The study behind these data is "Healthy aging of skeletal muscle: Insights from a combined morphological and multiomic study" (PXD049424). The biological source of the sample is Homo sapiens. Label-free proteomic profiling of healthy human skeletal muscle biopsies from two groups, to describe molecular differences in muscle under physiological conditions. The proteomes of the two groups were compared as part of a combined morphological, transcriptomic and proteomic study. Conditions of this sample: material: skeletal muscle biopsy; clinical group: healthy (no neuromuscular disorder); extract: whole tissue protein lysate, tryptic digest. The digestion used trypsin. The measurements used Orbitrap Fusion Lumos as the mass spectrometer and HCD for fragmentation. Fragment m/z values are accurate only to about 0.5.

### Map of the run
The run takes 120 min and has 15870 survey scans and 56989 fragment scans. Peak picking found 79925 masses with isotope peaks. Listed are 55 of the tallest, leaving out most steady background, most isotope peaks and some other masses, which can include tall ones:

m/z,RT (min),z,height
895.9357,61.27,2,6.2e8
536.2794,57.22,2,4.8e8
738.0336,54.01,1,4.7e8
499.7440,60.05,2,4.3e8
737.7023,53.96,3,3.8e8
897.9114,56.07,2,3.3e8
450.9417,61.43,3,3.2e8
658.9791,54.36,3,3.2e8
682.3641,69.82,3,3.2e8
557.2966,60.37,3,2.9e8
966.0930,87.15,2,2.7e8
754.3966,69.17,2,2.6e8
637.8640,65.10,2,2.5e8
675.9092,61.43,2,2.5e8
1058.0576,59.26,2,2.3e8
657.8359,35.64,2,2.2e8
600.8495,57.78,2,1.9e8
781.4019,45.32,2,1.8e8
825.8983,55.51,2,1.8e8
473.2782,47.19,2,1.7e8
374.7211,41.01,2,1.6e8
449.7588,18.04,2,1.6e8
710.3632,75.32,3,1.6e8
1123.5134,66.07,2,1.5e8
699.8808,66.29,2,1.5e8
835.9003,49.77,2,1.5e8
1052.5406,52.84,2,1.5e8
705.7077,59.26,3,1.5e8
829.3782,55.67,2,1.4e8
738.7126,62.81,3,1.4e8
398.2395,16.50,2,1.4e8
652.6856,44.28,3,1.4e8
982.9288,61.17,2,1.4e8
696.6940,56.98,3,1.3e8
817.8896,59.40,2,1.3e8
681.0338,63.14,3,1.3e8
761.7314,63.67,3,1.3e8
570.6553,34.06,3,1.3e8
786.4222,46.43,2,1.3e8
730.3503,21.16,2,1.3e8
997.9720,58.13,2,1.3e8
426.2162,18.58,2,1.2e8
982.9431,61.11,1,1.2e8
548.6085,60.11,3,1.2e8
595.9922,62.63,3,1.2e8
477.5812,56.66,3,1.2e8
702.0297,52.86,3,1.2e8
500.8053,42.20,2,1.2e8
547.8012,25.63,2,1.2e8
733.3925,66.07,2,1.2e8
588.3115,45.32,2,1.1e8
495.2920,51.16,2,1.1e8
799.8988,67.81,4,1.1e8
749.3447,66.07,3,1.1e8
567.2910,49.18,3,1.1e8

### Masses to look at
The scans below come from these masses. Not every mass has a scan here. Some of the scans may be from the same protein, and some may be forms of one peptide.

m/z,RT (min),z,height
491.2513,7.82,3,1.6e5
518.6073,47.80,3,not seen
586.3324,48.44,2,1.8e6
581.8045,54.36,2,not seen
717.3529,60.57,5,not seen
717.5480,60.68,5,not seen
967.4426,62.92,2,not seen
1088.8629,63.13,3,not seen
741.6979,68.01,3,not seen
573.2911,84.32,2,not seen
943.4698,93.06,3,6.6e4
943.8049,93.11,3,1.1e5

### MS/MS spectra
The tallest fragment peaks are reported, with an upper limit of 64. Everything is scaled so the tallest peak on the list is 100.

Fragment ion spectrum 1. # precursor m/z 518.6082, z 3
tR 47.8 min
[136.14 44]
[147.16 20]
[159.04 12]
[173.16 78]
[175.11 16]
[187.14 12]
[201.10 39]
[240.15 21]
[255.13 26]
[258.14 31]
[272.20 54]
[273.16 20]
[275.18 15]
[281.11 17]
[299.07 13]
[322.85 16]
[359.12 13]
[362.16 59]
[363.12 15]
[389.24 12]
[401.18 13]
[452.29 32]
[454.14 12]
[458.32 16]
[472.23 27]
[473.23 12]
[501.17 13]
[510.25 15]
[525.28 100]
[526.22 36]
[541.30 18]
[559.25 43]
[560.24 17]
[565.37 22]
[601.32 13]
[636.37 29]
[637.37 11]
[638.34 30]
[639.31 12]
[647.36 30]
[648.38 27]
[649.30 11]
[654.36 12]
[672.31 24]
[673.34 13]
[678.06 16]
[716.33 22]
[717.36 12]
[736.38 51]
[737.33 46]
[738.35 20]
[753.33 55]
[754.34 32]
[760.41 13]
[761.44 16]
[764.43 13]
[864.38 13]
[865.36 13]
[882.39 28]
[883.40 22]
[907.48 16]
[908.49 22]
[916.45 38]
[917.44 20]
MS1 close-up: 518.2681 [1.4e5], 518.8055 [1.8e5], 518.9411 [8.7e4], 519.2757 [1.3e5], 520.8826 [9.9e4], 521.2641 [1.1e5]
Matched peaks: 147.16 [y1 +K]; 275.18 [y2 +Q]; 362.16 [y3 +S]; 525.28 [y4 +Y]; 638.34 [y5 +L]; 753.33 [y6 +D]; 882.39 [y7 +E]; 201.10 [b2 +SI]; 458.32 [b4 +KE]; 559.25 [b5 +T]; 672.31 [b6 +L]; 401.18 [b7(2+) +E]; 916.45 [b8 +D]; 258.14 [y2-NH3]; 865.36 [y7-NH3]; 541.30 [b5-H2O]; 654.36 [b6-H2O]; 173.16 [a2]; 136.14 [imm(Y)]; 363.12 [y3 13C]; 526.22 [y4 13C]; 560.24 [b5 13C]; 639.31 [y5 13C]; 673.34 [b6 13C]; 754.34 [y6 13C]; 917.44 [b8 13C]
Top candidate: SIKETLEDLYSQK - 99%

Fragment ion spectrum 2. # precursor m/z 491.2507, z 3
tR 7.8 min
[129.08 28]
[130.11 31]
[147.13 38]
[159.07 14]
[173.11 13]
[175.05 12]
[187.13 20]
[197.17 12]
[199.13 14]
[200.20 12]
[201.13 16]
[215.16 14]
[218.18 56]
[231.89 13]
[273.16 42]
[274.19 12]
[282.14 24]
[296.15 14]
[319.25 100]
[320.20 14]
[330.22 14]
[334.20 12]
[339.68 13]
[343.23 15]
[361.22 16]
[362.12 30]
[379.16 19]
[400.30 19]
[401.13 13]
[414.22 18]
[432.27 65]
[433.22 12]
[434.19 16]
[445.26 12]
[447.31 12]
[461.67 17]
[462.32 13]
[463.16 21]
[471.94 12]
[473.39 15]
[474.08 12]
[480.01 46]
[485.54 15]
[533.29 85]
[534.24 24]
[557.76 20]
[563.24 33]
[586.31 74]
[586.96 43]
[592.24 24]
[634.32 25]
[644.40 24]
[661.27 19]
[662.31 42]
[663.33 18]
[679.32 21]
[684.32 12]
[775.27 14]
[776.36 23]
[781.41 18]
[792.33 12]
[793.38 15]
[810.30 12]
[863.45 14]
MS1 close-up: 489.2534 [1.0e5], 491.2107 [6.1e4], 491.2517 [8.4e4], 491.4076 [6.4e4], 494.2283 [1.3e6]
Matched peaks: 147.13 [y1 +K]; 218.18 [y2 +A]; 319.25 [y3 +T]; 432.27 [y4 +L]; 533.29 [y5 +T]; 662.31 [y6 +E]; 776.36 [y7 +N]; 863.45 [y8 +S]; 379.16 [b3 +QLH]; 810.30 [b7]; 129.08 [y1-H2O]; 130.11 [y1-NH3]; 201.13 [y2-NH3]; 414.22 [y4-H2O]; 361.22 [b3-H2O]; 362.12 [b3-NH3]; 463.16 [b4-NH3]; 592.24 [b5-NH3]; 792.33 [b7-H2O]; 485.54 [precursor-H2O(3+)]; 433.22 [y4 13C]; 534.24 [y5 13C]
Top candidate: QLHTESNETLTAK - 99%

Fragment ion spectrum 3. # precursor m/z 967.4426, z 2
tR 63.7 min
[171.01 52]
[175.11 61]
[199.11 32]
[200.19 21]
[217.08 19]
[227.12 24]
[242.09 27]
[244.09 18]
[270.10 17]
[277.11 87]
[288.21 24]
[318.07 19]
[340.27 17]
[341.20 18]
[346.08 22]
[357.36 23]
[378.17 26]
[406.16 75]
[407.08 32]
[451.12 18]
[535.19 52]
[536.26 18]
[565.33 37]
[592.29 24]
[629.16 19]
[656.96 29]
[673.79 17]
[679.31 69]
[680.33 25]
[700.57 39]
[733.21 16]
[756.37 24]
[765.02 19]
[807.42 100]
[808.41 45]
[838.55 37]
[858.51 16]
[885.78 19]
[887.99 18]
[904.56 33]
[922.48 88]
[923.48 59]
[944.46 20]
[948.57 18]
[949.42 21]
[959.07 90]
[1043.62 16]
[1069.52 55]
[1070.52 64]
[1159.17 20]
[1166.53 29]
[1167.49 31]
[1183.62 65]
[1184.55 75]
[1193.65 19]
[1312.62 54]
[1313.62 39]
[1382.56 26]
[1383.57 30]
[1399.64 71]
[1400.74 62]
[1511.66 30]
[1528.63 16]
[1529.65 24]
Matched peaks: 175.11 [y1 +R]; 288.21 [y2 +I]; 451.12 [y3 +Y]; 565.33 [y4 +N]; 679.31 [y5 +N]; 807.42 [y6 +K]; 922.48 [y7 +D]; 1069.52 [y8 +F]; 1183.62 [y9 +N]; 592.29 [y9(2+)]; 1312.62 [y10 +E]; 656.96 [y10(2+)]; 1399.64 [y11 +S]; 700.57 [y11(2+)]; 1528.63 [y12 +E]; 765.02 [y12(2+)]; 838.55 [y13(2+) +F]; 406.16 [b3 +(pyro)-QFF]; 535.19 [b4 +E]; 270.10 [y2-H2O]; 1166.53 [y9-NH3]; 1382.56 [y11-NH3]; 242.09 [b2-NH3]; 733.21 [b6-H2O]; 378.17 [a3]; 536.26 [b4 13C]; 680.33 [y5 13C]; 808.41 [y6 13C]; 923.48 [y7 13C]; 1313.62 [y10 13C]; 1400.74 [y11 13C]
Top candidate: (pyro)-QFFESENFDKNNYIR - 99%

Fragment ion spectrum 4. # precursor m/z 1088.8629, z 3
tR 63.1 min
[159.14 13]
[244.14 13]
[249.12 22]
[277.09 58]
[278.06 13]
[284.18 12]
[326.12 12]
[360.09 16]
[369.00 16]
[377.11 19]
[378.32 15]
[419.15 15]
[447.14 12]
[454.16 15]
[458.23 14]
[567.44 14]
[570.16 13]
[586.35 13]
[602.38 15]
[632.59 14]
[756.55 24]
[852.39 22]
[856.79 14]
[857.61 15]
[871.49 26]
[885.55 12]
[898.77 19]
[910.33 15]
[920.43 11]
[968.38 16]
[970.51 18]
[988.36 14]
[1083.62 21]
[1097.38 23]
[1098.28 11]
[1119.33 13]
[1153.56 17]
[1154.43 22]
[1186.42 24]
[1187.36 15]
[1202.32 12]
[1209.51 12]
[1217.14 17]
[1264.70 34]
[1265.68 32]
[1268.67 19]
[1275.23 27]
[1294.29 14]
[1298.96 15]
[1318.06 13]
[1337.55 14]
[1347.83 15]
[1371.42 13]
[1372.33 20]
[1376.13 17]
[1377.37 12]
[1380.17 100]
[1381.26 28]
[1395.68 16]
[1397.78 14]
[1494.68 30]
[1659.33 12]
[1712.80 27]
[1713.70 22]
Matched peaks: 602.38 [y6]; 852.39 [y8 +HI]; 1264.70 [y12]; 988.36 [y18(2+)]; 1153.56 [y21(2+) +ISE]; 1217.14 [y22(2+) +Q]; 1380.17 [y25(2+) +PLD]; 920.43 [y25(3+)]; 1494.68 [y27(2+) +TQ]; 277.09 [b2 +FE]; 871.49 [y16-H2O(2+)]; 1083.62 [b19-H2O(2+)]; 249.12 [a2]; 360.09 [y3 or b3-H2O]; 1395.68 [y13 or b24(2+)]; 1265.68 [y12 13C]
Top candidate: FETQPLDQISEESHNIMPSIDHIQGGNVK selected as M+1 - 70%; or FETQPLDQISEESHN(deam)IMPSIDHIQGGNVK - 15%; or anything else - 15%

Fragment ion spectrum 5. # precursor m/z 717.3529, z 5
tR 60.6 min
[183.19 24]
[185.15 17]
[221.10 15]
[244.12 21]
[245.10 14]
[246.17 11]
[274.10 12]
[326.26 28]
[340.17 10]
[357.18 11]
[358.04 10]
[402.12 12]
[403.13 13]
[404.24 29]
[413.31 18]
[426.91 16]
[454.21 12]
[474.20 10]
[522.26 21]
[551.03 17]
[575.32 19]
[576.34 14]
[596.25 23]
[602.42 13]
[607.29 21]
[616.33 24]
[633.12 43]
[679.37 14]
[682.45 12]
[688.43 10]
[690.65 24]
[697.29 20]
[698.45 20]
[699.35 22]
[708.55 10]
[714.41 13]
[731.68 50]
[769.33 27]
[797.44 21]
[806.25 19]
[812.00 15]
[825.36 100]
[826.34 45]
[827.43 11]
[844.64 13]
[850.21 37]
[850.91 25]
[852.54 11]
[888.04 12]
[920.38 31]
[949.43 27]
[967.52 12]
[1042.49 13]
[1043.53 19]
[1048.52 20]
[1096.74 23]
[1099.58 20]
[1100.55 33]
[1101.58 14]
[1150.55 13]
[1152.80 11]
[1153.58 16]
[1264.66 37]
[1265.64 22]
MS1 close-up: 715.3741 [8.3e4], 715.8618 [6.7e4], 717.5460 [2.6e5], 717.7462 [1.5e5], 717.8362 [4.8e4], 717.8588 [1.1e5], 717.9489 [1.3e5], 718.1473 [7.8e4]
Matched peaks: 474.20 [y5]; 602.42 [y6 +Q]; 852.54 [y8 +HI]; 426.91 [y8(2+)]; 967.52 [y9 +D]; 1264.66 [y12 +PSI]; 633.12 [y12(2+)]; 1096.74 [y20(2+)]; 731.68 [y20(3+)]; 769.33 [y21(3+) +I]; 850.21 [y23(3+) +DQ]; 888.04 [y24(3+) +L]; 920.38 [y25(3+) +P]; 596.25 [b4]; 697.29 [b5 +T]; 825.36 [b6 +Q]; 413.31 [b6(2+)]; 1150.55 [b9 +PLD]; 949.43 [y9-H2O]; 679.37 [b5-H2O]; 698.45 [y13(2+) or y7-NH3]; 812.00 [y15(2+) or y22(3+)]; 826.34 [b6 13C]; 1265.64 [y12 13C]
Top candidate: YRFETQPLDQISEESHNIMPSIDHIQGGNVK - 99%

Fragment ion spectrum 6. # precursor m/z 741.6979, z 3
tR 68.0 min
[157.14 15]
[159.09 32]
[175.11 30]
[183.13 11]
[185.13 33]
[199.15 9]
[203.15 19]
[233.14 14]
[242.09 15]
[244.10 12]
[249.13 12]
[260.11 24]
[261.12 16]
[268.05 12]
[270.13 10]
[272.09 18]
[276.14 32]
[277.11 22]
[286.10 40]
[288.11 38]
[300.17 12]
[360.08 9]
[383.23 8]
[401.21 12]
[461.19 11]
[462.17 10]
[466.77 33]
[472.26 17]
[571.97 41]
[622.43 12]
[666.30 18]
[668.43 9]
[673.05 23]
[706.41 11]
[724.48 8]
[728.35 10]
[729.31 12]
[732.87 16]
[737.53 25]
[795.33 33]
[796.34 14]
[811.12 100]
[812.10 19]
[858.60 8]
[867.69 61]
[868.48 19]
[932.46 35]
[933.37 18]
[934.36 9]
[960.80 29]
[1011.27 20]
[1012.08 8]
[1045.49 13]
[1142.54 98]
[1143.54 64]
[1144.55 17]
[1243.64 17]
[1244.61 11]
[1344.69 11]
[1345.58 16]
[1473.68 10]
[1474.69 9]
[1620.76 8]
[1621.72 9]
Matched peaks: 175.11 [y1 +R]; 276.14 [y2 +T]; 260.11 [y4(2+) +NE]; 666.30 [y5 +F]; 795.33 [y6 +E]; 932.46 [y7 +H]; 466.77 [y7(2+)]; 1045.49 [y8 +L]; 1142.54 [y9 +P]; 571.97 [y9(2+)]; 1243.64 [y10 +T]; 622.43 [y10(2+)]; 1344.69 [y11 +T]; 673.05 [y11(2+)]; 1473.68 [y12 +E]; 737.53 [y12(2+)]; 1620.76 [y13 +F]; 811.12 [y13(2+)]; 867.69 [y14(2+) +L]; 960.80 [y15(2+) +W]; 1011.27 [y16(2+) +T]; 157.14 [y1-H2O]; 728.35 [y12-H2O(2+)]; 858.60 [y14-H2O(2+)]; 185.13 [b2-H2O]; 286.10 [b3-H2O]; 472.26 [b4-H2O]; 203.15 [b2 or y3(2+)]; 159.09 [imm(W)]; 796.34 [y6 13C]; 933.37 [y7 13C]; 1143.54 [y9 13C]; 1244.61 [y10 13C]; 1474.69 [y12 13C]; 1621.72 [y13 13C]
Top candidate: TTTWLFETTPLHEFNETR - 99%

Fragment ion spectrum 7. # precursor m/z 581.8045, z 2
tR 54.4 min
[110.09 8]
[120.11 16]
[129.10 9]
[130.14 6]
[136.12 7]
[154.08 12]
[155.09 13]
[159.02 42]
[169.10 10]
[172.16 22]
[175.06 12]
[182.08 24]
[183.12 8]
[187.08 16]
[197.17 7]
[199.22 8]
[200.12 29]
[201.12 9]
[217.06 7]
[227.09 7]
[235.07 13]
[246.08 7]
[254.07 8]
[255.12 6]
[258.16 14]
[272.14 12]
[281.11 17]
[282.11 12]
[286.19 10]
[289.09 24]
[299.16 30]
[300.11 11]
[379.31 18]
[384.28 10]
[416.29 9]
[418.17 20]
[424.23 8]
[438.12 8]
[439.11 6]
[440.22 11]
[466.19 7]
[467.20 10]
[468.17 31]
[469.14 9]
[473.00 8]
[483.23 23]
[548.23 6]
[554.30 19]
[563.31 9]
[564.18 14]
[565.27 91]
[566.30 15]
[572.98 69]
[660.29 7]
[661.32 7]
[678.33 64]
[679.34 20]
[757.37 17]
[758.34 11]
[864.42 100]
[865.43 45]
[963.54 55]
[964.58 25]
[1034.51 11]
Matched peaks: 175.06 [y1 +R]; 289.09 [y2 +N]; 418.17 [y3 +E]; 565.27 [y4 +F]; 678.33 [y5 +L]; 864.42 [y6 +W]; 963.54 [y7 +V]; 1034.51 [y8 +A]; 200.12 [b2 +QA]; 299.16 [b3 +V]; 272.14 [y2-NH3]; 548.23 [y4-NH3]; 660.29 [y5-H2O]; 182.08 [b2-H2O]; 281.11 [b3-H2O]; 467.20 [b4-H2O]; 468.17 [b4-NH3]; 172.16 [a2]; 572.98 [precursor-H2O(2+)]; 120.11 [imm(F)]; 159.02 [imm(W)]; 469.14 [b4-NH3 13C]; 566.30 [y4 13C]; 679.34 [y5 13C]; 865.43 [y6 13C]; 964.58 [y7 13C]
Top candidate: QAVWLFENR - 99%

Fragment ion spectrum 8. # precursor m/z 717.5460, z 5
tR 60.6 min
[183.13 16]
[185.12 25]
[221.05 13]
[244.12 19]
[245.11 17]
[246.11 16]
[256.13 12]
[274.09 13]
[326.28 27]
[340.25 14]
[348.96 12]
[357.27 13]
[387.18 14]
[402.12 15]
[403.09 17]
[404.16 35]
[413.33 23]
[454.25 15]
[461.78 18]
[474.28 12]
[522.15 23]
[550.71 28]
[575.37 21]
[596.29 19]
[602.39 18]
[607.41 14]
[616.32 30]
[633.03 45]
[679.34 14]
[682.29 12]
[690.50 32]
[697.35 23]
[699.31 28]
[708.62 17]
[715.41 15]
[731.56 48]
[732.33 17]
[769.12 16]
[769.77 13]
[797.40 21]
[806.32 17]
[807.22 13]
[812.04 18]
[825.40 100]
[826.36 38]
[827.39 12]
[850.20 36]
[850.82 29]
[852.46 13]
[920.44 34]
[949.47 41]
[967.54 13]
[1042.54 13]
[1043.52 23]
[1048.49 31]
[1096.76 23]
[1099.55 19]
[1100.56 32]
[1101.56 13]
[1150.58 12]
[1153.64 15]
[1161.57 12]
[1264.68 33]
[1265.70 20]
Relative to scan 5, the neutral mass is about 0.97 Da heavier. Recurring here: that scan's b9, y5, y6, y8, y9, y12, y12(2+) and y25(3+).
Matched peaks: 474.28 [y5]; 602.39 [y6 +Q]; 715.41 [y7 +I]; 852.46 [y8 +H]; 967.54 [y9 +D]; 1264.68 [y12 +PSI]; 633.03 [y12(2+)]; 1153.64 [y21(2+)]; 920.44 [y25(3+)]; 596.29 [b4]; 697.35 [b5 +T]; 825.40 [b6 +Q]; 413.33 [b6(2+)]; 461.78 [b7(2+) +P]; 1150.58 [b9 +LD]; 679.34 [b5-H2O]; 797.40 [a6]; 826.36 [b6 13C]; 1265.70 [y12 13C]
Top candidate: YRFETQPLDQISEESHN(deam)IMPSIDHIQGGNVK - 50%; or YRFETQPLDQ(deam)ISEESHNIMPSIDHIQGGNVK - 20%; or YRFETQPLDQISEESHNIMPSIDHIQGGNVK selected as M+1 - 15%

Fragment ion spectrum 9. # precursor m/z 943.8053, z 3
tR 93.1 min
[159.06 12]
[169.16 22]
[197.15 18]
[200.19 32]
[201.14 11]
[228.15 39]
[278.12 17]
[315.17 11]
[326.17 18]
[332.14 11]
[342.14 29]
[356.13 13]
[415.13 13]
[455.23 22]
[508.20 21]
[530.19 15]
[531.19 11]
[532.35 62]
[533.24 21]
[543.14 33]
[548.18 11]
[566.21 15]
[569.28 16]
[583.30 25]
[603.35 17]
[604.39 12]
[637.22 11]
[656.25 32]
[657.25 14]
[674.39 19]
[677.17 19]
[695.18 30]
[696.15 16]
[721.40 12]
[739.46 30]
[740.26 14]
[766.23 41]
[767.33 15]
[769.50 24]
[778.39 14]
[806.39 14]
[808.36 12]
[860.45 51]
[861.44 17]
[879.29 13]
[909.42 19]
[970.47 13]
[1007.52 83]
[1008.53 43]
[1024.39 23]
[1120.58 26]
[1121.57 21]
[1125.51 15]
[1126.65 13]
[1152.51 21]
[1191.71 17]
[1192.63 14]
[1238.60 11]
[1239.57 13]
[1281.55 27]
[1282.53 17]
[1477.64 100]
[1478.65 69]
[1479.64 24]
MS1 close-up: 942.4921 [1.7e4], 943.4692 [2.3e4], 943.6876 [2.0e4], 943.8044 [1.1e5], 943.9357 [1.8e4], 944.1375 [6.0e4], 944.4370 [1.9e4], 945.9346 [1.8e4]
Matched peaks: 278.12 [y2 +MK]; 508.20 [y4 +TE]; 721.40 [y6 +NV]; 808.36 [y7 +S]; 909.42 [y8 +T]; 1024.39 [y9 +D]; 1152.51 [y10 +Q]; 1281.55 [y11 +E]; 1477.64 [y13 +PV]; 739.46 [y13(2+)]; 228.15 [b2 +NI]; 342.14 [b3 +N]; 455.23 [b4 +L]; 583.30 [b5 +Q]; 1125.51 [b9]; 1238.60 [b10 +L]; 566.21 [b5-NH3]; 200.19 [a2]; 159.06 [imm(W)]; 1126.65 [b9 13C]; 1282.53 [y11 13C]; 1478.65 [y13 13C]
Top candidate: NINLQPMWQLLPVEQDTSNVTEMK selected as M+1 - 99%

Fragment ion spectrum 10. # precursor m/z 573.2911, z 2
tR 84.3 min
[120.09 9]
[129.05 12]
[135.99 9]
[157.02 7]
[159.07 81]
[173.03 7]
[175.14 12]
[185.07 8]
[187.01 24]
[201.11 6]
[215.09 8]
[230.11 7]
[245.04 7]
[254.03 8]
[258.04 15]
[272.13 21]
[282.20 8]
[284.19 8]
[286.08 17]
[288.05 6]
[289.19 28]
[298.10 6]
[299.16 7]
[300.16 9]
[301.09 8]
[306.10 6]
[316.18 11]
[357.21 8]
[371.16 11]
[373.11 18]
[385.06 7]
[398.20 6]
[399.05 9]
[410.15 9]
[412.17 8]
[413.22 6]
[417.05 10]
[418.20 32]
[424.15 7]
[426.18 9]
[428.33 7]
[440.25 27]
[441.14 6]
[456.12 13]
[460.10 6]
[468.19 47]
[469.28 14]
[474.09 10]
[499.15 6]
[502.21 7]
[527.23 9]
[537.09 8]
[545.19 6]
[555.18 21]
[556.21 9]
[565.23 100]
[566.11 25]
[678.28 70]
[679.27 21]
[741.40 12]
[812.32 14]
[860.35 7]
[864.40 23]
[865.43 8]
Against scan 7, this peptide measures about 17.03 Da lighter. Shared peaks include that scan's y1, y2, y3, y4, y5 and y6. Moved by the same mass: that scan's b3 to 282.20.
Matched peaks: 175.14 [y1 +R]; 289.19 [y2 +N]; 418.20 [y3 +E]; 565.23 [y4 +F]; 678.28 [y5 +L]; 864.40 [y6 +W]; 282.20 [b3 +(pyro)-QAV]; 468.19 [b4 +W]; 157.02 [y1-H2O]; 272.13 [y2-NH3]; 254.03 [a3]; 120.09 [imm(F)]; 159.07 [imm(W)]; 469.28 [b4 13C]; 566.11 [y4 13C]; 679.27 [y5 13C]; 865.43 [y6 13C]
Top candidate: (pyro)-QAVWLFENR - 99%

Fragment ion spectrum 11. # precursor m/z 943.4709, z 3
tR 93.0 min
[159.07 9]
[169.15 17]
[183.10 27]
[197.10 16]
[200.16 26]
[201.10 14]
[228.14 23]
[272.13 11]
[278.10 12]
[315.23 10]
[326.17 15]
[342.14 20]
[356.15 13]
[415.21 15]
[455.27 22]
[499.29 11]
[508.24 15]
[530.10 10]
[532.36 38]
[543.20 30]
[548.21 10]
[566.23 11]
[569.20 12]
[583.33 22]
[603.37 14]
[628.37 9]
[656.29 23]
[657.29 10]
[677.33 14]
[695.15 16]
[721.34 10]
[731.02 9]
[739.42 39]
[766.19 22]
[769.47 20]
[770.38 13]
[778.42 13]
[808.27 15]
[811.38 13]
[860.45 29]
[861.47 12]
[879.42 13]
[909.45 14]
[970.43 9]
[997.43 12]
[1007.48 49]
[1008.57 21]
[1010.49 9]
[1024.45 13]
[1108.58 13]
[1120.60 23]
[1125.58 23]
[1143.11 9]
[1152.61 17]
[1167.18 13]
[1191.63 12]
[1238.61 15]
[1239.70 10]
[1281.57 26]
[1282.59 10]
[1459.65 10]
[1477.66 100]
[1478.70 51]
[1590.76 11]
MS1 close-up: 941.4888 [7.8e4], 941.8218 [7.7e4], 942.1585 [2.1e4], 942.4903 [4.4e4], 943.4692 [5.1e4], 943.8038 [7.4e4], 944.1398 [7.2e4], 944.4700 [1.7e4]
Matched peaks: 278.10 [y2 +MK]; 508.24 [y4 +TE]; 721.34 [y6 +NV]; 808.27 [y7 +S]; 909.45 [y8 +T]; 1024.45 [y9 +D]; 1152.61 [y10 +Q]; 1281.57 [y11 +E]; 1477.66 [y13 +PV]; 739.42 [y13(2+)]; 1590.76 [y14 +L]; 228.14 [b2 +NI]; 342.14 [b3 +N]; 455.27 [b4 +L]; 583.33 [b5 +Q]; 811.38 [b7 +PM]; 997.43 [b8 +W]; 1125.58 [b9 +Q]; 1238.61 [b10 +L]; 1007.48 [y9-NH3]; 1459.65 [y13-H2O]; 566.23 [b5-NH3]; 1108.58 [b9-NH3]; 200.16 [a2]; 159.07 [imm(W)]; 1008.57 [y9-NH3 13C]; 1239.70 [b10 13C]; 1282.59 [y11 13C]; 1478.70 [y13 13C]
Top candidate: NINLQPMWQLLPVEQDTSNVTEMK - 99%

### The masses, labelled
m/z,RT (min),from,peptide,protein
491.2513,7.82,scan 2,QLHTESNETLTAK,XIRP2
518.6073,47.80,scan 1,SIKETLEDLYSQK,XIRP2
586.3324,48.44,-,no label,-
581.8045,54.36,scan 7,QAVWLFENR,XIRP2
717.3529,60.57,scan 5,YRFETQPLDQISEESHNIMPSIDHIQGGNVK,XIRP2
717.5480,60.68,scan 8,YRFETQPLDQISEESHN(deam)IMPSIDHIQGGNVK (modification uncertain),XIRP2
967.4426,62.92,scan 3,(pyro)-QFFESENFDKNNYIR,XIRP2
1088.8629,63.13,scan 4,FETQPLDQISEESHNIMPSIDHIQGGNVK selected as M+1 (uncertain),XIRP2
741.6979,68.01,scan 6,TTTWLFETTPLHEFNETR,XIRP2
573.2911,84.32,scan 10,(pyro)-QAVWLFENR,XIRP2
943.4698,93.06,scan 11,NINLQPMWQLLPVEQDTSNVTEMK,XIRP2
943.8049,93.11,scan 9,NINLQPMWQLLPVEQDTSNVTEMK selected as M+1,XIRP2

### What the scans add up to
- Scans 1, 2, 3, 4, 5, 6, 7, 8, 9, 10 and 11: 8 peptides of Xin actin-binding repeat-containing protein 2 (XIRP2, A4UGR9). These scans cover residues 1214-1244, 1248-1262, 1314-1322, 1349-1366, 1376-1388, 1585-1597 and 2028-2051 of its 3374 residues.